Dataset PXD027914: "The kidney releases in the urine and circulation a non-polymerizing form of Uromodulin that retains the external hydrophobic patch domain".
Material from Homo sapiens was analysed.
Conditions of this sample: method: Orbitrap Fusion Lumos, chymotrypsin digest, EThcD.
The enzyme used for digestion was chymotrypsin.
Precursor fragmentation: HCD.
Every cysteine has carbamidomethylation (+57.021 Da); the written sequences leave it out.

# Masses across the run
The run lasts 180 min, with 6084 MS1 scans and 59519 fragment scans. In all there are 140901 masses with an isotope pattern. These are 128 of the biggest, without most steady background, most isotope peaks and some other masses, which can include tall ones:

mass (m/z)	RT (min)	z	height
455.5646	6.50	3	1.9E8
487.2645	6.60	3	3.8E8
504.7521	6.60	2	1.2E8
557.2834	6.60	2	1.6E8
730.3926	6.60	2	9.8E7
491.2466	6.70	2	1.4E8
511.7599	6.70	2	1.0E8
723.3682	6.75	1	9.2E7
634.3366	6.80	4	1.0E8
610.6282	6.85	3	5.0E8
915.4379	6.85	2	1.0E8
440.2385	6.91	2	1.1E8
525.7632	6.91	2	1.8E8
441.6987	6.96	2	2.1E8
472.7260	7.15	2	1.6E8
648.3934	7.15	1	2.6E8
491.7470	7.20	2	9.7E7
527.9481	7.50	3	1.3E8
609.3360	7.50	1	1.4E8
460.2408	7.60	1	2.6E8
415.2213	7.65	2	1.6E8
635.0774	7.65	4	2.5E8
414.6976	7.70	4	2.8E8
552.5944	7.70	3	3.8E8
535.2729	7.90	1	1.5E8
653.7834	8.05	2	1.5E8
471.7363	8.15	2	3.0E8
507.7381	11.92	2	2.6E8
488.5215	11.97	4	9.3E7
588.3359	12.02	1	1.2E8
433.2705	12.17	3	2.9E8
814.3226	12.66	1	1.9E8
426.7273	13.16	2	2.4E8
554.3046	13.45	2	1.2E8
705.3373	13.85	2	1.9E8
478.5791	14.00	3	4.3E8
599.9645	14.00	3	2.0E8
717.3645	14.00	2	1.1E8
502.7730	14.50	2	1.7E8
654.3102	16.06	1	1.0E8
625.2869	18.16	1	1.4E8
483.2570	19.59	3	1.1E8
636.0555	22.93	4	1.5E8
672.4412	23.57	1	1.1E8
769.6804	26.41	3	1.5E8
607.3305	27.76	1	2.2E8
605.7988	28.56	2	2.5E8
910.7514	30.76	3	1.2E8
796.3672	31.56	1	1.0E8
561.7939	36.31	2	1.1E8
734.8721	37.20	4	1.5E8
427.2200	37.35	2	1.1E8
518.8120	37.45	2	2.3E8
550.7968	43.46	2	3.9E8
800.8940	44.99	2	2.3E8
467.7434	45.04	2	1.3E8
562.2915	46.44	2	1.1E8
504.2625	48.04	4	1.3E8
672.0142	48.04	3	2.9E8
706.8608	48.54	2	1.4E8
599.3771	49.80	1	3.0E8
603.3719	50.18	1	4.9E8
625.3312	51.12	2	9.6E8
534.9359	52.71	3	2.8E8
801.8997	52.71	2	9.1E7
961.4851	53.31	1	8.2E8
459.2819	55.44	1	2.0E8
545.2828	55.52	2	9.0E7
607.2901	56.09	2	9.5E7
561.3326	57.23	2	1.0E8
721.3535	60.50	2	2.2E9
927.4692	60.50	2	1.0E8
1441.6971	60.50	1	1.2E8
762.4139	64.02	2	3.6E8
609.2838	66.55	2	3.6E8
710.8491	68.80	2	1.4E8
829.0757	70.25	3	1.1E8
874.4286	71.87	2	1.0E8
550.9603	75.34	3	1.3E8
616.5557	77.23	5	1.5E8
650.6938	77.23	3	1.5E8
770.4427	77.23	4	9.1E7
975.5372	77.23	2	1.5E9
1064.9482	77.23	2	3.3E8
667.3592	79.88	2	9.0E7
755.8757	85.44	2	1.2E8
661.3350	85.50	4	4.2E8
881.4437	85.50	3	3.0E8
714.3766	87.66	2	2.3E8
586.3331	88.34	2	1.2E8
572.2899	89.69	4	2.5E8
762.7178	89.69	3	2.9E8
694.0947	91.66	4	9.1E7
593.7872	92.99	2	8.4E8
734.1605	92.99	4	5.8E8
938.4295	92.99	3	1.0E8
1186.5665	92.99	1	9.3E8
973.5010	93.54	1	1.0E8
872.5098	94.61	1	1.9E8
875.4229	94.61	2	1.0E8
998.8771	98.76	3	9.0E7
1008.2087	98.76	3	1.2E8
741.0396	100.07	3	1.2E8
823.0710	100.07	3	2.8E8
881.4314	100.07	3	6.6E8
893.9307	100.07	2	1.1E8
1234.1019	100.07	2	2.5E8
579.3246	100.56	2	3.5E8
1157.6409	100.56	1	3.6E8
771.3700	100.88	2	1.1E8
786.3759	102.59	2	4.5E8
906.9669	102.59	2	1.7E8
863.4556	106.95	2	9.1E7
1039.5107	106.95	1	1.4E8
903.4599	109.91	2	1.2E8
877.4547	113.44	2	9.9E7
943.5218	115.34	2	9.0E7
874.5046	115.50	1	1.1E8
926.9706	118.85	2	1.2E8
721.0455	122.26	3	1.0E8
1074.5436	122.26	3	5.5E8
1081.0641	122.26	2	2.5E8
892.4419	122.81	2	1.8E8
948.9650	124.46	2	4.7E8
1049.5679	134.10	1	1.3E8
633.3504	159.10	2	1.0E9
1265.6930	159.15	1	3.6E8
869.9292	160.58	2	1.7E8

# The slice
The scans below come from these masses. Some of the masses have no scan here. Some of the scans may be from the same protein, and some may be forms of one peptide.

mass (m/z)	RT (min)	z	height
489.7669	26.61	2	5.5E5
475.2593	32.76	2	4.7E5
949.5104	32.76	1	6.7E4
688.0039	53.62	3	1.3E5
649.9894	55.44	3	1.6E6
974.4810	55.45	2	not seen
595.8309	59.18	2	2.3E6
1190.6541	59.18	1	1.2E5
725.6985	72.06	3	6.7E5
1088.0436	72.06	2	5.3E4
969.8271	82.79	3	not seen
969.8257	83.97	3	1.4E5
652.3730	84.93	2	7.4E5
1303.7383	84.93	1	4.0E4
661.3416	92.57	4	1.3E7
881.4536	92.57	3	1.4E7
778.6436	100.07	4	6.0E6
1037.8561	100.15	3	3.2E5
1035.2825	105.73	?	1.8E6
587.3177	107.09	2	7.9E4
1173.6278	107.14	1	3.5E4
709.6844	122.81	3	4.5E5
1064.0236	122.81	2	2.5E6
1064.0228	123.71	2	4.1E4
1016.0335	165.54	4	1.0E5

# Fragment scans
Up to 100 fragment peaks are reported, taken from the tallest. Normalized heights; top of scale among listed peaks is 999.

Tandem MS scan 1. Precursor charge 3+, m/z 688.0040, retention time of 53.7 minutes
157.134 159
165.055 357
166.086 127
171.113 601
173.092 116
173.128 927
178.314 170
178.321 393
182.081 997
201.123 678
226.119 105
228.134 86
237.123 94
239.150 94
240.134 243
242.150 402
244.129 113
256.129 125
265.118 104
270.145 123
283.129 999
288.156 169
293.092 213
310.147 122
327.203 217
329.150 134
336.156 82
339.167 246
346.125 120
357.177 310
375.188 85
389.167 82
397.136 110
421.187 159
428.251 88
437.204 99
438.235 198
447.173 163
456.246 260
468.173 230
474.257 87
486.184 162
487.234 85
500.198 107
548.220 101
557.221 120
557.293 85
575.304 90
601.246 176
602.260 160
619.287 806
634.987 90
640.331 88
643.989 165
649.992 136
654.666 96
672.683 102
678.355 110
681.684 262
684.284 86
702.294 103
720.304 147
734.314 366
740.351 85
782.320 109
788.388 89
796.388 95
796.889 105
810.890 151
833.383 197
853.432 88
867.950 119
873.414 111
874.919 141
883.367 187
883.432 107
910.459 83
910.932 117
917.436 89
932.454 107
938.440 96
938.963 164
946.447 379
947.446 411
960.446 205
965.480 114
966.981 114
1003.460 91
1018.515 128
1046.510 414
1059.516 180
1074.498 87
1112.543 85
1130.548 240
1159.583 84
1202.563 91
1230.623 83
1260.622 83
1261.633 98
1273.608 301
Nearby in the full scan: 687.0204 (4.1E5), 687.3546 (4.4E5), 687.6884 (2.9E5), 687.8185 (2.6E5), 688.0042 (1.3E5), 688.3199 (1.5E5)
Fragment ions: {"y2 +CN": 293.092, "y3 +K": 421.187, "y5 +PT": 619.287, "y5^2+": 310.147, "y6 +D": 734.314, "y7 +V": 833.383, "y8 +V": 932.454, "y11 +AKE": 1260.622, "y16^2+": 910.932, "y17^2+ +A": 946.447, "b2 +AV": 171.113, "b3 +A": 242.150, "b9": 873.414, "b11 +KE": 1130.548, "b18^2+": 965.480, "y5-17": 602.260, "y12-18^2+": 678.355, "b11-18": 1112.543, "internal-AAT-18": 226.119, "internal-AAT": 244.129, "internal-PTK": 327.203, "internal-AKEV": 428.251, "internal-PTKC": 487.234, "y11 isotope": 1261.633}
Putative peptide: AVAATDCIAKEVVDPTKCN
Certainty: 0.99
Other candidates: none
Source protein: Alpha-2-HS-glycoprotein (AHSG, P12763, Bos taurus), a common contaminant

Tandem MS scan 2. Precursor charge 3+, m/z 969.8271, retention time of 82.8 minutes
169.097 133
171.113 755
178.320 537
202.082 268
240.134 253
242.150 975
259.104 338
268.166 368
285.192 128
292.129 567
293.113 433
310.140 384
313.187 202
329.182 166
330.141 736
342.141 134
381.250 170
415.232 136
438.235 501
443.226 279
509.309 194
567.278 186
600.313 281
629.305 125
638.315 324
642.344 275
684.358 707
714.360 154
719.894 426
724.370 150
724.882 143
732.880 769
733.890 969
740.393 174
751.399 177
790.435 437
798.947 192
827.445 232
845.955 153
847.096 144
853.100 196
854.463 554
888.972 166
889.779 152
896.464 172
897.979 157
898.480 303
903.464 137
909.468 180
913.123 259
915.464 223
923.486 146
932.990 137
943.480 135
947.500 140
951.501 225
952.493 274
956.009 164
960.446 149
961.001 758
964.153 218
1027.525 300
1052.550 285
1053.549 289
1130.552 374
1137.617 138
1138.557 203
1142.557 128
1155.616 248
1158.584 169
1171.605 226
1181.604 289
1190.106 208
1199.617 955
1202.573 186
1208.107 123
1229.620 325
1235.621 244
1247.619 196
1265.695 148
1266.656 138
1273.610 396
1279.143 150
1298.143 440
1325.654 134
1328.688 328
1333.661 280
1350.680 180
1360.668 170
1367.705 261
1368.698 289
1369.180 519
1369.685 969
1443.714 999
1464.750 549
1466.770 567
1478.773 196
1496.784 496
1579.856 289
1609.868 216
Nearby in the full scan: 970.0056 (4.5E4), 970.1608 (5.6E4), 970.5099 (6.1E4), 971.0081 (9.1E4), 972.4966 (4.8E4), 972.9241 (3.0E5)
Relative to scan 1, the neutral mass is about 845.47 Da heavier. Recurring here: scan 1's b2, b3 and b11. Shifted by that mass, divided by the ion's charge: scan 1's y2 to 1138.557 (y9 here), y3 to 1266.656 (y10 here), y5 to 1464.750 (y12 here), y5^2+ to 732.880 (y12^2+ here), y16^2+ to 1333.661 (y23^2+ here).
Fragment ions: {"y2 +QY": 310.140, "y3 +K": 438.235, "y4 +E": 567.278, "y5 +A": 638.315, "y6 +L": 751.399, "y9 +CNL": 1138.557, "y10 +K": 1266.656, "y11 +T": 1367.705, "y11^2+": 684.358, "y12 +P": 1464.750, "y12^2+": 732.880, "y18^2+": 1053.549, "y20^2+ +CI": 1190.106, "y21^2+ +D": 1247.619, "y22^2+ +T": 1298.143, "y23^2+ +A": 1333.661, "y24^2+ +A": 1369.180, "y24^3+": 913.123, "b2 +AV": 171.113, "b3 +A": 242.150, "b4 +A": 313.187, "b11": 1130.552, "b12 +V": 1229.620, "b13 +V": 1328.688, "b14 +D": 1443.714, "b23^2+": 1235.621, "y2-18": 292.129, "y2-17": 293.113, "y11-17": 1350.680, "y12-17^2+": 724.370, "y20-17^2+": 1181.604, "y24-17^2+": 1360.668, "a4": 285.192, "prec-17^3+": 964.153, "internal-AKE": 329.182, "internal-PTKCNL": 714.360, "y11 isotope": 1368.698, "y24^2+ isotope": 1369.685}
Putative peptide: AVAATDCIAKEVVDPTKCNLLAEKQY
Certainty: 0.99
Other candidates: none
Source protein: Alpha-2-HS-glycoprotein (AHSG, P12763, Bos taurus), a common contaminant

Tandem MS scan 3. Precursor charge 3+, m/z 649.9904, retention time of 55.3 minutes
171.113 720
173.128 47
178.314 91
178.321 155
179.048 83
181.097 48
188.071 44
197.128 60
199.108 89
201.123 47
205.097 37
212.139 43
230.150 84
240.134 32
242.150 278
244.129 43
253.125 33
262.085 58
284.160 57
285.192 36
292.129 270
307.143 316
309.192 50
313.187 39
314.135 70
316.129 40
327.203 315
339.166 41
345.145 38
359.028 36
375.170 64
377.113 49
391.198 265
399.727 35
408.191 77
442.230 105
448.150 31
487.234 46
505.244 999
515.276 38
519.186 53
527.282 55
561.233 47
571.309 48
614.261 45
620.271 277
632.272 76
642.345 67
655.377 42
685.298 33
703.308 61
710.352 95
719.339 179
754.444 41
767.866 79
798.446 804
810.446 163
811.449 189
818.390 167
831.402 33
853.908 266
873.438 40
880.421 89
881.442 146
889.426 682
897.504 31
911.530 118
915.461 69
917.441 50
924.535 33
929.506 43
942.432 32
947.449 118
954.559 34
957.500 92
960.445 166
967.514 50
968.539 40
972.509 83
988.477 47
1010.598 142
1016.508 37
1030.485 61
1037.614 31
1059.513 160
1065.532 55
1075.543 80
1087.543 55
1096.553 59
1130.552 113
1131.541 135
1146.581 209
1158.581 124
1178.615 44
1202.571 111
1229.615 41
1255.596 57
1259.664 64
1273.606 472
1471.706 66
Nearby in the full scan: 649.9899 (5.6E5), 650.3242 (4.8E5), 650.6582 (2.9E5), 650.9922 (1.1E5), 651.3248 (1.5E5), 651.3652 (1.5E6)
Against scan 1, the neutral mass is about 114.04 Da lighter. Shared peaks include scan 1's b2, b3 and b11. Moved by the same mass, divided by the ion's charge: that scan's y2 to 179.048 (y1 here), y3 to 307.143 (y2 here), y5 to 505.244 (y4 here), y5^2+ to 253.125 (y4^2+ here), y6 to 620.271 (y5 here).
Fragment ions: {"y1 +C": 179.048, "y2 +K": 307.143, "y3 +T": 408.191, "y4 +P": 505.244, "y4^2+": 253.125, "y5 +D": 620.271, "y6 +V": 719.339, "y8 +EV": 947.449, "y9 +K": 1075.543, "y10 +A": 1146.581, "y11 +I": 1259.664, "y12^2+ +C": 710.352, "y13^2+ +D": 767.866, "y14^2+ +T": 818.390, "y15^2+ +A": 853.908, "y16^2+ +A": 889.426, "b2 +AV": 171.113, "b3 +A": 242.150, "b4 +A": 313.187, "b11": 1130.552, "b12 +V": 1229.615, "y4-18": 487.234, "y16-18^2+": 880.421, "a4": 285.192, "internal-PT-18": 181.097, "internal-PT": 199.108, "internal-TK-18": 212.139, "internal-TK": 230.150, "internal-AAT": 244.129, "internal-PTK-18": 309.192, "internal-DPT": 314.135, "internal-PTK": 327.203, "internal-TDC": 377.113, "internal-DPTK": 442.230, "internal-ATDC": 448.150}
Putative peptide: AVAATDCIAKEVVDPTKC
Certainty: 0.99
Other candidates: none
Source protein: Alpha-2-HS-glycoprotein (AHSG, P12763, Bos taurus), a common contaminant

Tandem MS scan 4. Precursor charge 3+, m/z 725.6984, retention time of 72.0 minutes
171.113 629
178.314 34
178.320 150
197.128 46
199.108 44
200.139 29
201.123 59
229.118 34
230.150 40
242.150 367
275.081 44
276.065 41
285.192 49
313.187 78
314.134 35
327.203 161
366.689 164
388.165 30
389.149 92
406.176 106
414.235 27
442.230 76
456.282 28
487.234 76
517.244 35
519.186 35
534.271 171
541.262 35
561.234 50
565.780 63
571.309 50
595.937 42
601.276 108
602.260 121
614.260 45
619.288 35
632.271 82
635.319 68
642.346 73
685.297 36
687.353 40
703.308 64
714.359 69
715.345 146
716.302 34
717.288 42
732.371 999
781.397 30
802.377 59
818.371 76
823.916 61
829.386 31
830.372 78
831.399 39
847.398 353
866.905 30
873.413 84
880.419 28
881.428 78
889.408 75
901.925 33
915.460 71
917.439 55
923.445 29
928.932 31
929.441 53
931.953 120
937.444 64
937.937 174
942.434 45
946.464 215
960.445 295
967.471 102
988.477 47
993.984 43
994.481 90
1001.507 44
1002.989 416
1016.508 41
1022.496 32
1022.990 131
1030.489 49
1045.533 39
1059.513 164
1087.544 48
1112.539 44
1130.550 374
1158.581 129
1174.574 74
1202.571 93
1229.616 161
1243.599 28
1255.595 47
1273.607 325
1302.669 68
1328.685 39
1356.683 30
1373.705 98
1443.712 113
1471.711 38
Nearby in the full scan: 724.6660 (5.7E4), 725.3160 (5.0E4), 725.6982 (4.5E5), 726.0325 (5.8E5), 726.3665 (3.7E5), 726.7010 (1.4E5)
Compared with scan 1, this peptide measures about 113.08 Da heavier. Recurring here: scan 1's b2, b3, b9 and b11. Moved by the same mass, divided by the ion's charge: that scan's y2 to 406.176 (y3 here), y3 to 534.271 (y4 here), y5 to 732.371 (y6 here), y5^2+ to 366.689 (y6^2+ here), y6 to 847.398 (y7 here).
Fragment ions: {"y3 +CNL": 406.176, "y4 +K": 534.271, "y5 +T": 635.319, "y6 +P": 732.371, "y6^2+": 366.689, "y7 +D": 847.398, "y8 +V": 946.464, "y9 +V": 1045.533, "y10 +E": 1174.574, "y11 +K": 1302.669, "y12 +A": 1373.705, "y12^2+": 687.353, "y14^2+ +CI": 823.916, "y15^2+ +D": 881.428, "y16^2+ +T": 931.953, "y17^2+ +A": 967.471, "y18^2+ +A": 1002.989, "b2 +AV": 171.113, "b3 +A": 242.150, "b4 +A": 313.187, "b5 +T": 414.235, "b8 +DCI": 802.377, "b9 +A": 873.413, "b10 +K": 1001.507, "b11 +E": 1130.550, "b11^2+": 565.780, "b12 +V": 1229.616, "b13 +V": 1328.685, "b14 +D": 1443.712, "b19^2+": 1022.496, "y2-17": 229.118, "y3-18": 388.165, "y3-17": 389.149, "y4-17": 517.244, "y6-18": 714.359, "y6-17": 715.345, "y7-18": 829.386, "y7-17": 830.372, "y8-17": 929.441, "y12-17": 1356.683, "y16-17^2+": 923.445, "y18-18^2+": 993.984, "y18-17^2+": 994.481, "b11-18": 1112.539, "a4": 285.192, "internal-PT": 199.108, "internal-AK": 200.139, "internal-TK": 230.150, "internal-CN": 275.081, "internal-DC": 276.065, "internal-DPT": 314.134, "internal-PTK": 327.203, "internal-DPTK": 442.230, "internal-KEVV": 456.282, "internal-PTKC": 487.234, "internal-PTKCN": 601.276}
Putative peptide: AVAATDCIAKEVVDPTKCNL
Certainty: 0.99
Other candidates: none
Source protein: Alpha-2-HS-glycoprotein (AHSG, P12763, Bos taurus), a common contaminant

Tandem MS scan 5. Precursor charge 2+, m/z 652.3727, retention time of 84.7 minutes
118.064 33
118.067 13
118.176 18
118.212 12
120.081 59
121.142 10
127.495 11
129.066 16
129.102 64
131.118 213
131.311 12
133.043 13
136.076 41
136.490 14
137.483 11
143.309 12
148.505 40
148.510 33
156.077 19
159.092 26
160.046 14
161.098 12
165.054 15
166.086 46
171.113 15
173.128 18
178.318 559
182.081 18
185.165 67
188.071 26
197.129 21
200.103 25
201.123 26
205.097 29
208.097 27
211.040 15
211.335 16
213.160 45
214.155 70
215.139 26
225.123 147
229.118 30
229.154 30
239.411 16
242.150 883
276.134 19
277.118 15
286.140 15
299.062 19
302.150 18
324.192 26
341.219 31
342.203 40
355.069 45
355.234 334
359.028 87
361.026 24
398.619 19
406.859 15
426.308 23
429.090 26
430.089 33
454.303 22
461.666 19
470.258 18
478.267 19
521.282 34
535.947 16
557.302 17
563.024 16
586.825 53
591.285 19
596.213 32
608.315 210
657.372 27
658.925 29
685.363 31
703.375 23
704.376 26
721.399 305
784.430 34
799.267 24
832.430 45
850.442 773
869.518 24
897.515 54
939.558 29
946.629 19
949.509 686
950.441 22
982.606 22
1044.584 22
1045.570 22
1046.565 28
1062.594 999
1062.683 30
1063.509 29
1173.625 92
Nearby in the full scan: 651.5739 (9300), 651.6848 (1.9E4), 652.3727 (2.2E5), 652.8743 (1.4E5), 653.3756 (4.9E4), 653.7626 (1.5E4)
Fragment ions: {"y1 +F": 166.086, "y4 +RAQ": 521.282, "y5 +S": 608.315, "y6 +I": 721.399, "y7 +E": 850.442, "y8 +V": 949.509, "y9 +L": 1062.594, "b2 +LQ": 242.150, "b3 +L": 355.234, "b4 +V": 454.303, "b8": 939.558, "y2-18": 276.134, "y2-17": 277.118, "y5-17": 591.285, "y6-17": 704.376, "y7-18": 832.430, "y9-18": 1044.584, "y9-17": 1045.570, "y10-17": 1173.625, "y10-18^2+": 586.825, "b2-17": 225.123, "a2": 214.155, "a4": 426.308, "internal-IS-28": 173.128, "internal-LV-28": 185.165, "internal-AQ": 200.103, "internal-IS": 201.123, "internal-LV": 213.160, "internal-VE": 229.118, "internal-LVE-18": 324.192, "internal-QLV": 341.219, "internal-LVE": 342.203, "internal-QLVE": 470.258, "imm. F": 120.081, "y9-17 isotope": 1046.565}
Putative peptide: LQLVEISRAQF
Certainty: 0.99
Other candidates: none
Source protein: Alpha-2-HS-glycoprotein (AHSG, P12763, Bos taurus), a common contaminant

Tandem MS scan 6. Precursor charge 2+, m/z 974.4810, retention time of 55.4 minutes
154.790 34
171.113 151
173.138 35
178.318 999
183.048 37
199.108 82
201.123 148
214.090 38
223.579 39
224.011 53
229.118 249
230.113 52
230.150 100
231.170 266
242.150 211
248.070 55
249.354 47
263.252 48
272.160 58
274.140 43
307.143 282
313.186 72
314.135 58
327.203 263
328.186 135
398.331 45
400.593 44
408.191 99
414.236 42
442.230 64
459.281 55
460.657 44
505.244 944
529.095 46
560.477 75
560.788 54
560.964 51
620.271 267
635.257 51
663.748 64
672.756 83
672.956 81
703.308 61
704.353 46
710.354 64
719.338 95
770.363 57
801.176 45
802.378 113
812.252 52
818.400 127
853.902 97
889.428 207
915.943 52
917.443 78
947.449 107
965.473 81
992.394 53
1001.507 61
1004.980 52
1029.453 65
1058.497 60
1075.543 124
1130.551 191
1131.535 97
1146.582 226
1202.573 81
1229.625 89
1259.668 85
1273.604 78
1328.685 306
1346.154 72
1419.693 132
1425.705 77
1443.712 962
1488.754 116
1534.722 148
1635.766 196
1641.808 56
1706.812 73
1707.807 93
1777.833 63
The same neutral mass as scan 3, in a different charge state and at about the same time. Recurring here: that scan's y6, y8, y9, y10, y11, y12^2+, y15^2+ and y16^2+.
Fragment ions: {"y2 +KC": 307.143, "y3 +T": 408.191, "y4 +P": 505.244, "y5 +D": 620.271, "y6 +V": 719.338, "y7 +V": 818.400, "y8 +E": 947.449, "y9 +K": 1075.543, "y10 +A": 1146.582, "y11 +I": 1259.668, "y12 +C": 1419.693, "y12^2+": 710.354, "y13 +D": 1534.722, "y14 +T": 1635.766, "y15 +A": 1706.812, "y15^2+": 853.902, "y16 +A": 1777.833, "y16^2+": 889.428, "b2 +AV": 171.113, "b3 +A": 242.150, "b4 +A": 313.186, "b5 +T": 414.236, "b8 +DCI": 802.378, "b10 +AK": 1001.507, "b11 +E": 1130.551, "b12 +V": 1229.625, "b13 +V": 1328.685, "b14 +D": 1443.712, "b16 +PT": 1641.808, "b14-18": 1425.705, "prec-18^2+": 965.473, "internal-PT": 199.108, "internal-EV-28": 201.123, "internal-EV": 229.118, "internal-TK": 230.150, "internal-DPT": 314.135, "internal-PTK": 327.203, "internal-EVV": 328.186, "internal-DPTK": 442.230, "y15 isotope": 1707.807}
Putative peptide: AVAATDCIAKEVVDPTKC
Certainty: 0.99
Other candidates: none
Source protein: Alpha-2-HS-glycoprotein (AHSG, P12763, Bos taurus), a common contaminant

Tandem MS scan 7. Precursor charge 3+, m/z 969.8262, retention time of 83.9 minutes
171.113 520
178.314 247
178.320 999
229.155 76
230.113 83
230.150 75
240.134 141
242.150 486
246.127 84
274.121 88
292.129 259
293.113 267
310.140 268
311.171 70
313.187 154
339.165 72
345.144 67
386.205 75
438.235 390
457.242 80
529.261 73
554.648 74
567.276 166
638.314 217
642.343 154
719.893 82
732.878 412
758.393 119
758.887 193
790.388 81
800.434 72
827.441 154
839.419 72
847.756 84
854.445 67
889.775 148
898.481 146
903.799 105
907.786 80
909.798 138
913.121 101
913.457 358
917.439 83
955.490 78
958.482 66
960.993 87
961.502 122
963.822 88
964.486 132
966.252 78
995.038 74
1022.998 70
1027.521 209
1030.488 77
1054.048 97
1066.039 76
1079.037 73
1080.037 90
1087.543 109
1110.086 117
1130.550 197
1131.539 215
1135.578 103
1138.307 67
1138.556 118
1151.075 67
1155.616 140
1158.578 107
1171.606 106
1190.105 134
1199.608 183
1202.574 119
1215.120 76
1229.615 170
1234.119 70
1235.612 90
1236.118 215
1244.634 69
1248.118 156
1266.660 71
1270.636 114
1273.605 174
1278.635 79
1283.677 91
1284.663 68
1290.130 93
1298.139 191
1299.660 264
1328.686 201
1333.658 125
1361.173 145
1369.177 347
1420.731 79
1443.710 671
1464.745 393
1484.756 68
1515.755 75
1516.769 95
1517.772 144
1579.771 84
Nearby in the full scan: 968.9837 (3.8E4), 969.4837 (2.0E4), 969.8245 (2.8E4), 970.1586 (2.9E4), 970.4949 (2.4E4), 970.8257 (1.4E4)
Same precursor as scan 2. Recurring here: scan 2's y10, y12, y12^2+, y20^2+, y22^2+, y23^2+, y24^2+ and y24^3+.
Fragment ions: {"y2 +QY": 310.140, "y3 +K": 438.235, "y4 +E": 567.276, "y5 +A": 638.314, "y9": 1138.556, "y10 +K": 1266.660, "y12 +PT": 1464.745, "y12^2+": 732.878, "y13 +D": 1579.771, "y13^2+": 790.388, "y19^2+": 1110.086, "y20^2+ +C": 1190.105, "y22^2+ +TD": 1298.139, "y23^2+ +A": 1333.658, "y24^2+ +A": 1369.177, "y24^3+": 913.121, "b2 +AV": 171.113, "b3 +A": 242.150, "b4 +A": 313.187, "b6 +TD": 529.261, "b11": 1130.550, "b12 +V": 1229.615, "b13 +V": 1328.686, "b14 +D": 1443.710, "b20^2+": 1079.037, "b21^2+ +L": 1135.578, "b23^2+ +AE": 1235.612, "b24^2+ +K": 1299.660, "y2-18": 292.129, "y2-17": 293.113, "y8-17": 961.502, "prec-18^3+": 963.822, "internal-TK": 230.150, "internal-CI-28": 246.127, "internal-CI": 274.121, "internal-EKQ": 386.205, "internal-AEKQ": 457.242, "b23^2+ isotope": 1236.118}
Putative peptide: AVAATDCIAKEVVDPTKCNLLAEKQY
Certainty: 0.99
Other candidates: none
Source protein: Alpha-2-HS-glycoprotein (AHSG, P12763, Bos taurus), a common contaminant

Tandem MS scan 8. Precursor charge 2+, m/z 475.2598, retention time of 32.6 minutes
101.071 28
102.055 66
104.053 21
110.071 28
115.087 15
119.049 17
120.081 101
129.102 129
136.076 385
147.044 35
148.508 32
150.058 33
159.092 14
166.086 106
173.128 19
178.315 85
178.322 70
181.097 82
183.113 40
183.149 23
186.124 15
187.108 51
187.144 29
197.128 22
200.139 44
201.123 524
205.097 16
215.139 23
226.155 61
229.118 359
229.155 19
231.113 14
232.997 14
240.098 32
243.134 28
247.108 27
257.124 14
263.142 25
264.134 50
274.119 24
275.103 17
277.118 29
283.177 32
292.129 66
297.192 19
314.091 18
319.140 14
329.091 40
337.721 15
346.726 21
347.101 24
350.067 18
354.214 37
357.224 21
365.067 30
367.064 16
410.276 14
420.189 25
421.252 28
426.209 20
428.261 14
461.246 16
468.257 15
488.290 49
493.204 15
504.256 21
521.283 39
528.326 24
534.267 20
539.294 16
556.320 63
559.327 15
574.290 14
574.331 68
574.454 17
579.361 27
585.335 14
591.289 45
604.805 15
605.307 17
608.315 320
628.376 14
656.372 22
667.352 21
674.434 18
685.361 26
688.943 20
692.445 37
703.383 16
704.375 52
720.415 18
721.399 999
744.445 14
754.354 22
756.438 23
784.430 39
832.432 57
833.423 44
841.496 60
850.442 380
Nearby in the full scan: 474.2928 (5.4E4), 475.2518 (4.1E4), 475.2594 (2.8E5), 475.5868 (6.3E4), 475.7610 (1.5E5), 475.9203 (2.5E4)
Against scan 5, this peptide measures about 354.23 Da lighter. Recurring here: scan 5's y1, y4, y5, y6 and y7. Moved by the same mass: scan 5's b8 to 585.335 (b5 here).
Fragment ions: {"y1 +F": 166.086, "y4 +RAQ": 521.283, "y5 +S": 608.315, "y6 +I": 721.399, "y7 +E": 850.442, "b2 +VE": 229.118, "b5 +ISR": 585.335, "b6 +A": 656.372, "b7 +Q": 784.430, "y2-17": 277.118, "y4-17": 504.256, "y5-17": 591.289, "y6-18": 703.383, "y6-17": 704.375, "y7-18": 832.432, "y7-17": 833.423, "a2": 201.123, "a6": 628.376, "a7": 756.438, "internal-EI-28": 215.139, "internal-EI": 243.134, "internal-ISR": 357.224, "internal-ISRA": 428.261, "imm. Q": 101.071, "imm. E": 102.055, "imm. F": 120.081}
Putative peptide: VEISRAQF
Certainty: 0.99
Other candidates: none
Source protein: Alpha-2-HS-glycoprotein (AHSG, P12763, Bos taurus), a common contaminant

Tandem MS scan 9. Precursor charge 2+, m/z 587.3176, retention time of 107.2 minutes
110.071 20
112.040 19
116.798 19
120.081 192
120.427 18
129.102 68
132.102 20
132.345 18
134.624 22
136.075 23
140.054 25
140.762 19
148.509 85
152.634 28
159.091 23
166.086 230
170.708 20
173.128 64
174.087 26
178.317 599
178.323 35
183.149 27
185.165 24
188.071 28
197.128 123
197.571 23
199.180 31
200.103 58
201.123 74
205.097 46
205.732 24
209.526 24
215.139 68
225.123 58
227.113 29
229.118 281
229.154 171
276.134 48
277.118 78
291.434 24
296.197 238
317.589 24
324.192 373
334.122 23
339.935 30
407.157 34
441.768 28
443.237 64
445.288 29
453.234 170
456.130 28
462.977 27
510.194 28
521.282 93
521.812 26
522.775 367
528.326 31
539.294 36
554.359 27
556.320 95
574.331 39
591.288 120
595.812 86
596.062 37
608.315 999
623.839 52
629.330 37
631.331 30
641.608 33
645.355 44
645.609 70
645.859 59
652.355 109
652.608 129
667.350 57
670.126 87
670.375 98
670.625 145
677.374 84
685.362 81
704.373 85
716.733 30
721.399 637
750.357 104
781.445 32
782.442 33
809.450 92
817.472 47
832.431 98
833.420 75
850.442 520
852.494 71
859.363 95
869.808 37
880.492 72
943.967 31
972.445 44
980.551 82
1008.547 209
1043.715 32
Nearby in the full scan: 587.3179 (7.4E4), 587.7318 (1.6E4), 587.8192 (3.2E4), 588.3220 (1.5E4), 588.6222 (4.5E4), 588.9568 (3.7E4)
Against scan 5, this peptide measures about 130.11 Da lighter. Recurring here: scan 5's y1, y4, y5, y6 and y7. Shifted by that mass: that scan's b2 to 112.040 (b1 here), b3 to 225.123 (b2 here), b4 to 324.192 (b3 here), b8 to 809.450 (b7 here).
Fragment ions: {"y1 +F": 166.086, "y4 +RAQ": 521.282, "y5 +S": 608.315, "y6 +I": 721.399, "y7 +E": 850.442, "b1 +[Gln->pyro-Glu]-Q": 112.040, "b2 +L": 225.123, "b3 +V": 324.192, "b4 +E": 453.234, "b7 +ISR": 809.450, "b8 +A": 880.492, "b9 +Q": 1008.547, "y2-18": 276.134, "y2-17": 277.118, "y5-17": 591.288, "y6-17": 704.373, "y7-18": 832.431, "y7-17": 833.420, "a2": 197.128, "a3": 296.197, "a8": 852.494, "a9": 980.551, "internal-IS-28": 173.128, "internal-AQ": 200.103, "internal-IS": 201.123, "internal-VE": 229.118, "internal-SRAQ": 443.237, "imm. F": 120.081}
Putative peptide: [Gln->pyro-Glu]-QLVEISRAQF
Certainty: 0.99
Other candidates: none
Source protein: Alpha-2-HS-glycoprotein (AHSG, P12763, Bos taurus), a common contaminant

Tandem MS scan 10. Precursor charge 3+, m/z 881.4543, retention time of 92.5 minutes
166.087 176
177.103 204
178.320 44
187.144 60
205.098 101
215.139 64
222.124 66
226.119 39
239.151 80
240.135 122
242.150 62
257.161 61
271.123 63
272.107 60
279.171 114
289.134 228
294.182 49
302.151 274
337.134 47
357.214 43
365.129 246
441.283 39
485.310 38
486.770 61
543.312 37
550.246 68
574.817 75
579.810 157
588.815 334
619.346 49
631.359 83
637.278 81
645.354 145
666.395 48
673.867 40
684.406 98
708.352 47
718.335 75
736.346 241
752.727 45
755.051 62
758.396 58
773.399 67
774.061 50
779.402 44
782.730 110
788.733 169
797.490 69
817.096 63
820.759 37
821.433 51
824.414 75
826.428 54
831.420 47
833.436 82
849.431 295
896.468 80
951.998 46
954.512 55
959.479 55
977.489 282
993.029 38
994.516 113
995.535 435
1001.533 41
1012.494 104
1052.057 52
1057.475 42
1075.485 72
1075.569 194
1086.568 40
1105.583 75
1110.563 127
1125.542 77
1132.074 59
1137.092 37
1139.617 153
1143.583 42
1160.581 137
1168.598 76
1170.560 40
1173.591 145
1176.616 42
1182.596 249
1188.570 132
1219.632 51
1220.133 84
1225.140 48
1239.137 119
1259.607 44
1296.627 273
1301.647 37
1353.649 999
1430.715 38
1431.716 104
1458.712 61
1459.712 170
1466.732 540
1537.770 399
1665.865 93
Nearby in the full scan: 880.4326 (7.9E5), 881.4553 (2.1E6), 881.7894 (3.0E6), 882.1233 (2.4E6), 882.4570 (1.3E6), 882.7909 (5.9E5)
Fragment ions: {"y1 +F": 166.087, "y2 +L": 279.171, "y7": 896.468, "y8 +V": 995.535, "y9 +D": 1110.563, "y11 +GE": 1296.627, "y12 +G": 1353.649, "y13 +L": 1466.732, "y14 +A": 1537.770, "y15 +K": 1665.865, "y15^2+": 833.436, "y20^2+": 1075.569, "y21^2+ +K": 1139.617, "y22^2+ +C": 1219.632, "b2 +GF": 205.098, "b3 +C": 365.129, "b5 +KG": 550.246, "b6 +S": 637.278, "b7 +V": 736.346, "b8 +I": 849.431, "b9 +Q": 977.489, "b10 +K": 1105.583, "b11 +A": 1176.616, "b11^2+": 588.815, "b12^2+ +L": 645.354, "b13^2+ +G": 673.867, "b16^2+ +GED": 824.414, "b18^2+ +VR": 951.998, "b19^2+ +V": 1001.533, "b20^2+ +T": 1052.057, "b21^2+ +C": 1132.074, "b22^2+ +T": 1182.596, "b23^2+ +L": 1239.137, "b7-18": 718.335, "b8-18": 831.420, "b9-18": 959.479, "b11-18^2+": 579.810, "b22-18^2+": 1173.591, "a2": 177.103, "a3": 337.134, "a7": 708.352, "a8": 821.433, "internal-TL-28": 187.144, "internal-TL": 215.139, "internal-IQ": 242.150, "internal-QK": 257.161, "internal-CK": 289.134, "internal-GSVI": 357.214, "internal-IQKA": 441.283, "y22^2+ isotope": 1220.133}
Putative peptide: GFCKGSVIQKALGGEDVRVTCTLF
Certainty: 0.99
Other candidates: none
Source protein: Alpha-2-HS-glycoprotein (AHSG, P12763, Bos taurus), a common contaminant

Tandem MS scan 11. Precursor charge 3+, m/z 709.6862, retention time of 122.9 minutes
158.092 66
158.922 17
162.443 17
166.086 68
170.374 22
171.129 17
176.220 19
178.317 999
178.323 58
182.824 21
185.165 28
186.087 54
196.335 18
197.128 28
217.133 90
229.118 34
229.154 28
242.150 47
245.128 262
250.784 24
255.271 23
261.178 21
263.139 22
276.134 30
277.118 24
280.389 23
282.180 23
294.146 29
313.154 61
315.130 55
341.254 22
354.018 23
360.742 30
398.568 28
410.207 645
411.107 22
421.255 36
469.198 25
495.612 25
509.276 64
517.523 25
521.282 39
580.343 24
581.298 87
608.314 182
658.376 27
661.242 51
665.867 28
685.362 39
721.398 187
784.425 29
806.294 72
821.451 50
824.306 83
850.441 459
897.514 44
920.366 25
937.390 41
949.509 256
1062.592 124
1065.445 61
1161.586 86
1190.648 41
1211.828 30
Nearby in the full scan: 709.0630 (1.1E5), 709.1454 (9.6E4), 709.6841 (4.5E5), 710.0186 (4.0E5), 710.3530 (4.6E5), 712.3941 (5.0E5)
Relative to scan 5, the neutral mass is about 823.31 Da heavier. The peaks in common include that scan's y1, y4, y5, y6, y7, y8 and y9. Shifted by that mass: scan 5's b2 to 1065.445 (b10 here).
Fragment ions: {"y1 +F": 166.086, "y2 +Q": 294.146, "y4 +RA": 521.282, "y5 +S": 608.314, "y6 +I": 721.398, "y7 +E": 850.441, "y8 +V": 949.509, "y9 +L": 1062.592, "y10 +Q": 1190.648, "b2 +NA": 186.087, "b3 +E": 315.130, "b7": 661.242, "b8 +Y": 824.306, "b9 +L": 937.390, "b10 +Q": 1065.445, "y2-18": 276.134, "y2-17": 277.118, "b8-18": 806.294, "b9-17": 920.366, "a2": 158.092}
Putative peptide: NAESN[Deamidated]GSYLQLVEISRAQF
Certainty: 0.95
Other candidates: none
Source protein: Alpha-2-HS-glycoprotein (AHSG, P12763, Bos taurus), a common contaminant

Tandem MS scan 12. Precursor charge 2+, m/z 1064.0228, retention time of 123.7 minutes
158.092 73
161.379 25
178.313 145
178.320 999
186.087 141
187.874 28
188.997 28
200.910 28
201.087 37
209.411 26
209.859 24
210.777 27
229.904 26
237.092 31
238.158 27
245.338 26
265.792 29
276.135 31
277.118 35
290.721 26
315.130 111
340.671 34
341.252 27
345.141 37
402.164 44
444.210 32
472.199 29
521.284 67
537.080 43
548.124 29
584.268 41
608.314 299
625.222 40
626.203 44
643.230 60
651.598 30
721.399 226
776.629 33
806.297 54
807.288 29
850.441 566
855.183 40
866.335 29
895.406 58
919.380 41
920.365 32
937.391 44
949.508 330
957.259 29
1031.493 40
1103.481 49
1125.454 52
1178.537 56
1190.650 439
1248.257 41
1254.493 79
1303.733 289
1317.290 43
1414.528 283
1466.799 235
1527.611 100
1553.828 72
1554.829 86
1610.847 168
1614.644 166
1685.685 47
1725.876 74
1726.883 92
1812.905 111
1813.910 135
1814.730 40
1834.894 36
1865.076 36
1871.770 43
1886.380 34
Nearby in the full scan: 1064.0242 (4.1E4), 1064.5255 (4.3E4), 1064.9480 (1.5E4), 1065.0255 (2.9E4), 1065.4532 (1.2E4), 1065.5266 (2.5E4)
Same neutral mass as scan 11, in a different charge state. Recurring here: that scan's b3, b9, y4, y5, y6, y7, y8 and y10.
Fragment ions: {"y4": 521.284, "y5 +S": 608.314, "y6 +I": 721.399, "y7 +E": 850.441, "y8 +V": 949.508, "y10 +QL": 1190.650, "y11 +L": 1303.733, "y12 +Y": 1466.799, "y13 +S": 1553.828, "y14 +G": 1610.847, "y15 +N[Deamidated]": 1725.876, "y16 +S": 1812.905, "b2 +NA": 186.087, "b3 +E": 315.130, "b4 +S": 402.164, "b9": 937.391, "b11 +QL": 1178.537, "y2-18": 276.135, "y2-17": 277.118, "b7-18": 643.230, "b8-18": 806.297, "b9-18": 919.380, "b9-17": 920.365, "a2": 158.092, "internal-AE": 201.087, "y13 isotope": 1554.829, "y15 isotope": 1726.883, "y16 isotope": 1813.910}
Putative peptide: NAESN[Deamidated]GSYLQLVEISRAQF
Certainty: 0.99
Other candidates: none
Source protein: Alpha-2-HS-glycoprotein (AHSG, P12763, Bos taurus), a common contaminant

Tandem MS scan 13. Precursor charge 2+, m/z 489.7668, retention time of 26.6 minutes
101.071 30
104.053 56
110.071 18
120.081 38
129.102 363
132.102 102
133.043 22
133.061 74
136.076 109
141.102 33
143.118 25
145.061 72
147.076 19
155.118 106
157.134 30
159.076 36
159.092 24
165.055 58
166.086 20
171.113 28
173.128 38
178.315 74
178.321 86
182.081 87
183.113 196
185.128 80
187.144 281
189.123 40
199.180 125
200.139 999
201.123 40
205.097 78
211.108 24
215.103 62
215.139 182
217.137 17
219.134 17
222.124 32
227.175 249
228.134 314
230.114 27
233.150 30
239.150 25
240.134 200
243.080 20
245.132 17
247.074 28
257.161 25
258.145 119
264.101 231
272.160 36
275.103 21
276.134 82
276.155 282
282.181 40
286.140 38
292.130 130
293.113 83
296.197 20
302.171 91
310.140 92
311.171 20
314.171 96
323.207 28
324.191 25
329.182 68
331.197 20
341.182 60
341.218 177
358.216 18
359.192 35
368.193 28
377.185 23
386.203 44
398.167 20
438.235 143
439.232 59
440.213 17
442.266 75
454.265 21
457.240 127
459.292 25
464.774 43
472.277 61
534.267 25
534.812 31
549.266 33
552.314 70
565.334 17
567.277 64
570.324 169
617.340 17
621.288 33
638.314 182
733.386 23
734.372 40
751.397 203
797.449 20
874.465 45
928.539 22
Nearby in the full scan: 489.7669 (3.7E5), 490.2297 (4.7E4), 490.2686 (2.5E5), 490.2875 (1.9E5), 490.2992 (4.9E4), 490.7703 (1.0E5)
Against scan 7, the neutral mass is about 1928.94 Da lighter. Shared peaks include that scan's y2, y3, y4 and y5.
Fragment ions: {"y1 +Y": 182.081, "y2 +Q": 310.140, "y3 +K": 438.235, "y4 +E": 567.277, "y5 +A": 638.314, "y6 +L": 751.397, "b2 +NL": 228.134, "b3 +L": 341.218, "b7": 797.449, "y2-18": 292.130, "y2-17": 293.113, "y4-18": 549.266, "y5-17": 621.288, "y6-18": 733.386, "y6-17": 734.372, "b2-17": 211.108, "b3-18": 323.207, "b3-17": 324.191, "a2": 200.139, "internal-AEK-18": 311.171, "internal-LAE": 314.171, "internal-AEK": 329.182, "internal-EKQ-18": 368.193, "internal-EKQ": 386.203, "internal-LAEK": 442.266, "internal-AEKQ": 457.240, "imm. Q": 101.071, "imm. Y": 136.076}
Putative peptide: NLLAEKQY
Certainty: 0.99
Other candidates: none
Source protein: Alpha-2-HS-glycoprotein (AHSG, P12763, Bos taurus), a common contaminant

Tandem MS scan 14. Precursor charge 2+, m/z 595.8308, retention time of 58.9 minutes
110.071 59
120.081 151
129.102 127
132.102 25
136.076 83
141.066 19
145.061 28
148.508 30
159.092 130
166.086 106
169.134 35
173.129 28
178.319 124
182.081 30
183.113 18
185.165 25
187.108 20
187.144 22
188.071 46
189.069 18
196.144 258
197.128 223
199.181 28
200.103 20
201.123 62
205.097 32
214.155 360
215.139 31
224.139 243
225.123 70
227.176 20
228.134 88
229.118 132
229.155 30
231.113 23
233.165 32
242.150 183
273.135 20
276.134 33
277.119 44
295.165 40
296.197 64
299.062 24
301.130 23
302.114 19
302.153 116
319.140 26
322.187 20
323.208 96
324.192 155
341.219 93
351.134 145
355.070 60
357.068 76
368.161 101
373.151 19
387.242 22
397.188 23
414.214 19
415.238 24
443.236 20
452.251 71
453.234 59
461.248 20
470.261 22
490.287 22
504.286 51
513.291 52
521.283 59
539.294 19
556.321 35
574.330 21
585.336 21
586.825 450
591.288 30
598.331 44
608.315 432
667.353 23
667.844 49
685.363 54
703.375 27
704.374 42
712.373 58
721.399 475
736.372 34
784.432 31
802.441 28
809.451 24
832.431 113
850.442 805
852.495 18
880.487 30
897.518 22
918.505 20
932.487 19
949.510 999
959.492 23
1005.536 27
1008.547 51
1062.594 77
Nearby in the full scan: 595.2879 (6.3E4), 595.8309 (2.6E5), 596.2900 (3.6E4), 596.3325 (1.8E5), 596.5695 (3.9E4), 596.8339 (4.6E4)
Relative to scan 9, the neutral mass is about 17.03 Da heavier. Recurring here: scan 9's y1, y4, y5, y6 and y7. Moved by the same mass: that scan's b2 to 242.150, b3 to 341.219, b4 to 470.261, b8 to 897.518.
Fragment ions: {"y1 +F": 166.086, "y4 +RAQ": 521.283, "y5 +S": 608.315, "y6 +I": 721.399, "y7 +E": 850.442, "y8 +V": 949.510, "y9 +L": 1062.594, "b2 +QL": 242.150, "b3 +V": 341.219, "b4 +E": 470.261, "b8": 897.518, "b9^2+ +Q": 513.291, "y2-18": 276.134, "y2-17": 277.119, "y5-17": 591.288, "y6-17": 704.374, "y7-18": 832.431, "y8-17": 932.487, "b2-18": 224.139, "b2-17": 225.123, "b3-18": 323.208, "b3-17": 324.192, "b4-18": 452.251, "b4-17": 453.234, "b7-17": 809.451, "b8-17": 880.487, "b9-17": 1008.547, "b9-18^2+": 504.286, "a2": 214.155, "prec-18^2+": 586.825, "internal-IS-28": 173.129, "internal-IS-18": 183.113, "internal-AQ": 200.103, "internal-IS": 201.123, "internal-VE": 229.118, "internal-SRAQ": 443.236, "imm. F": 120.081}
Putative peptide: QLVEISRAQF
Certainty: 0.99
Other candidates: none
Source protein: Alpha-2-HS-glycoprotein (AHSG, P12763, Bos taurus), a common contaminant

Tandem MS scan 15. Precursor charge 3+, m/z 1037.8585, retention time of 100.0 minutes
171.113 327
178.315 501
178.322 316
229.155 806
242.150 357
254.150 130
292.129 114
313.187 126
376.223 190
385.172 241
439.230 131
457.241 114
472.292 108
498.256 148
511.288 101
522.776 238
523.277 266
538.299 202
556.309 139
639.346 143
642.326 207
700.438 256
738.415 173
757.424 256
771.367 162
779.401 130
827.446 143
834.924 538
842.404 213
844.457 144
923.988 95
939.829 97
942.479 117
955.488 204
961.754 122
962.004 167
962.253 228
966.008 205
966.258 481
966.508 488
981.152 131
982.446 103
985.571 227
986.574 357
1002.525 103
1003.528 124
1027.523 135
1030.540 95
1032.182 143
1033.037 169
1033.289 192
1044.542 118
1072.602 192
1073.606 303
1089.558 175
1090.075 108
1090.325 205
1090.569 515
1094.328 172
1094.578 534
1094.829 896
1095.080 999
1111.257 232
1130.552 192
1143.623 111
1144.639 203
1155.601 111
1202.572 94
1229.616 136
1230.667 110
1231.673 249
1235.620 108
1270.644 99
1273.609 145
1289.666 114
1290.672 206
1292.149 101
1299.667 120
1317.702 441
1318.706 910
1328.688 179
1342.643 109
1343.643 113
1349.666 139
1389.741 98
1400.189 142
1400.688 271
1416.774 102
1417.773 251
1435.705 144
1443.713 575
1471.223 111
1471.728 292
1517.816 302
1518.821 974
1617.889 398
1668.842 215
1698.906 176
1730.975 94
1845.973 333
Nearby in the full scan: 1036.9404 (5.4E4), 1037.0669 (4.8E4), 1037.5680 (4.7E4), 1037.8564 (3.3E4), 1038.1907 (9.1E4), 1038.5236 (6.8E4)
Relative to scan 2, this peptide measures about 204.09 Da heavier. The peaks in common include that scan's b2, b3, b4, b11, b12, b13, b14 and b23^2+. Moved by the same mass: that scan's y3 to 642.326 (y5 here), y4 to 771.367 (y6 here), y5 to 842.404 (y7 here), y6 to 955.488 (y8 here), y9 to 1342.643 (y11 here).
Fragment ions: {"y5": 642.326, "y6 +E": 771.367, "y7 +A": 842.404, "y8 +L": 955.488, "y11 +CNL": 1342.643, "y14 +PTK": 1668.842, "y14^2+": 834.924, "y20^2+": 1155.601, "y22^2+ +CI": 1292.149, "y23^2+ +D": 1349.666, "y24^2+ +T": 1400.189, "y25^2+ +A": 1435.705, "y26^2+ +A": 1471.223, "y26^3+": 981.152, "b2 +AV": 171.113, "b3 +A": 242.150, "b4 +A": 313.187, "b11": 1130.552, "b12 +V": 1229.616, "b13 +V": 1328.688, "b14 +D": 1443.713, "b23^2+": 1235.620, "b24^2+ +K": 1299.667, "b24-18^2+": 1290.672, "prec-17^3+": 1032.182, "internal-AEKQ": 457.241, "y11 isotope": 1343.643, "y24^2+ isotope": 1400.688, "y26^2+ isotope": 1471.728}
Putative peptide: AVAATDCIAKEVVDPTKCNLLAEKQYGF
Certainty: 0.99
Other candidates: none
Source protein: Alpha-2-HS-glycoprotein (AHSG, P12763, Bos taurus), a common contaminant

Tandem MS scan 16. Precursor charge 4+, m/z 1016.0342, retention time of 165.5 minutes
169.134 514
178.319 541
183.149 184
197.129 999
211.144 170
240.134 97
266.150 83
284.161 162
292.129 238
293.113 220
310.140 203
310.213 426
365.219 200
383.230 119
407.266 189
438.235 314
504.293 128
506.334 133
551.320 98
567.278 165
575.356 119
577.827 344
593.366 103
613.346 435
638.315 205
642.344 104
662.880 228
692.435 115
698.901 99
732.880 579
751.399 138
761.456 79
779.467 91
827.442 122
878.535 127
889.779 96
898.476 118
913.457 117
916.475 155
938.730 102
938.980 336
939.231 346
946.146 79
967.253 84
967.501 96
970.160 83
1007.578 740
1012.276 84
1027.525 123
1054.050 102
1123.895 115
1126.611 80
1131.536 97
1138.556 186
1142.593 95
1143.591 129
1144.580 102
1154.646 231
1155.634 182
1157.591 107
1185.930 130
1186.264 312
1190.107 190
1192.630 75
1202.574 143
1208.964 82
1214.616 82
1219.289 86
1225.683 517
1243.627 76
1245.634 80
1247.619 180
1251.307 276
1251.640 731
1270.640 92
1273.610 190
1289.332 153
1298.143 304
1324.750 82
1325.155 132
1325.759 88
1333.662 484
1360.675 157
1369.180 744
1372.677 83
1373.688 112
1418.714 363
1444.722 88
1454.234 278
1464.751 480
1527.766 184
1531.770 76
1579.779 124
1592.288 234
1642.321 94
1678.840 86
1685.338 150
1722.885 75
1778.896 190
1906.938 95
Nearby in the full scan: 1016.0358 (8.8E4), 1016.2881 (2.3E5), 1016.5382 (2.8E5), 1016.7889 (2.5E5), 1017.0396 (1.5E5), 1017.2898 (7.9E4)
Against scan 2, this peptide measures about 1153.65 Da heavier. The peaks in common include that scan's y9, y12, y12^2+, y20^2+, y21^2+, y22^2+, y23^2+ and y24^2+. Moved by the same mass: that scan's b2 to 1324.750 (b13 here).
Fragment ions: {"y2 +QY": 310.140, "y3 +K": 438.235, "y4 +E": 567.278, "y5 +A": 638.315, "y6 +L": 751.399, "y9 +CNL": 1138.556, "y12 +PTK": 1464.751, "y12^2+": 732.880, "y13 +D": 1579.779, "y14 +V": 1678.840, "y20^2+": 1190.107, "y21^2+ +D": 1247.619, "y22^2+ +T": 1298.143, "y23^2+ +A": 1333.662, "y24^2+ +A": 1369.180, "y25^2+ +V": 1418.714, "y25^3+": 946.146, "y26^2+ +A": 1454.234, "y27^2+ +F": 1527.766, "y28^2+ +E": 1592.288, "y30^2+ +SV": 1685.338, "y30^3+": 1123.895, "y32^3+ +SV": 1185.930, "y34^4+ +PV": 938.730, "b2 +VP": 197.129, "b3 +L": 310.213, "b4 +P": 407.266, "b5 +V": 506.334, "b6 +S": 593.366, "b7 +V": 692.435, "b8 +S": 779.467, "b9 +V": 878.535, "b10 +E": 1007.578, "b11 +F": 1154.646, "b12 +A": 1225.683, "b13 +V": 1324.750, "b22^2+": 1142.593, "y2-18": 292.129, "y2-17": 293.113, "y23-17^2+": 1325.155, "y24-17^2+": 1360.675, "b6-18": 575.356, "b8-18": 761.456, "a2": 169.134, "internal-PL-28": 183.149, "internal-PL": 211.144, "internal-PVS-18": 266.150, "internal-PVS": 284.161, "internal-PVSV": 383.230, "y34^4+ isotope": 938.980, "y34^4+ 2nd isotope": 939.231, "y32^3+ isotope": 1186.264, "b13 isotope": 1325.759}
Putative peptide: VPLPVSVSVEFAVAATDCIAKEVVDPTKCNLLAEKQY
Certainty: 0.90
Other candidates: PVLPVSVSVEFAVAATDCIAKEVVDPTKCNLLAEKQY - 0.05
The peaks leave doubt about the order of one residue pair.
Source protein: Alpha-2-HS-glycoprotein (AHSG, P12763, Bos taurus), a common contaminant

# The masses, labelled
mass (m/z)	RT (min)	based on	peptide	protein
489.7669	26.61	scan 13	NLLAEKQY	AHSG of Bos taurus, a contaminant
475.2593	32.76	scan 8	VEISRAQF	AHSG of Bos taurus, a contaminant
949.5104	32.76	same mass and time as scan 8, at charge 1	VEISRAQF	AHSG of Bos taurus, a contaminant
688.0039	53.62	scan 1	AVAATDCIAKEVVDPTKCN	AHSG of Bos taurus, a contaminant
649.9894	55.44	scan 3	AVAATDCIAKEVVDPTKC	AHSG of Bos taurus, a contaminant
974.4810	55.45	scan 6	AVAATDCIAKEVVDPTKC	AHSG of Bos taurus, a contaminant
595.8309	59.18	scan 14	QLVEISRAQF	AHSG of Bos taurus, a contaminant
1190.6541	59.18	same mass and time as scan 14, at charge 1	QLVEISRAQF	AHSG of Bos taurus, a contaminant
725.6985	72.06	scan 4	AVAATDCIAKEVVDPTKCNL	AHSG of Bos taurus, a contaminant
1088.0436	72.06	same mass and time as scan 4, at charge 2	AVAATDCIAKEVVDPTKCNL	AHSG of Bos taurus, a contaminant
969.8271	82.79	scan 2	AVAATDCIAKEVVDPTKCNLLAEKQY	AHSG of Bos taurus, a contaminant
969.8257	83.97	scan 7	AVAATDCIAKEVVDPTKCNLLAEKQY	AHSG of Bos taurus, a contaminant
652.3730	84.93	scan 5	LQLVEISRAQF	AHSG of Bos taurus, a contaminant
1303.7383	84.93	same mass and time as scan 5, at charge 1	LQLVEISRAQF	AHSG of Bos taurus, a contaminant
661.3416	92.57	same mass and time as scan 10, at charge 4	GFCKGSVIQKALGGEDVRVTCTLF	AHSG of Bos taurus, a contaminant
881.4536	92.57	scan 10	GFCKGSVIQKALGGEDVRVTCTLF	AHSG of Bos taurus, a contaminant
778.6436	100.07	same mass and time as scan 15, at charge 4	AVAATDCIAKEVVDPTKCNLLAEKQYGF	AHSG of Bos taurus, a contaminant
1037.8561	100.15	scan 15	AVAATDCIAKEVVDPTKCNLLAEKQYGF	AHSG of Bos taurus, a contaminant
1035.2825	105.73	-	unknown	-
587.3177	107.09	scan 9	[Gln->pyro-Glu]-QLVEISRAQF	AHSG of Bos taurus, a contaminant
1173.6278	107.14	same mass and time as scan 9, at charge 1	[Gln->pyro-Glu]-QLVEISRAQF	AHSG of Bos taurus, a contaminant
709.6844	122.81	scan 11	NAESN[Deamidated]GSYLQLVEISRAQF	AHSG of Bos taurus, a contaminant
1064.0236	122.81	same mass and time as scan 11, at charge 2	NAESN[Deamidated]GSYLQLVEISRAQF	AHSG of Bos taurus, a contaminant
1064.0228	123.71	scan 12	NAESN[Deamidated]GSYLQLVEISRAQF	AHSG of Bos taurus, a contaminant
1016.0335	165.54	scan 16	VPLPVSVSVEFAVAATDCIAKEVVDPTKCNLLAEKQY	AHSG of Bos taurus, a contaminant

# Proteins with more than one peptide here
- Scans 1, 2, 3, 4, 5, 6, 7, 8, 9, 10, 11, 12, 13, 14, 15 and 16: 12 peptides of Alpha-2-HS-glycoprotein (AHSG, P12763, Bos taurus), a common contaminant. These scans cover residues 172-251 of its 359 residues.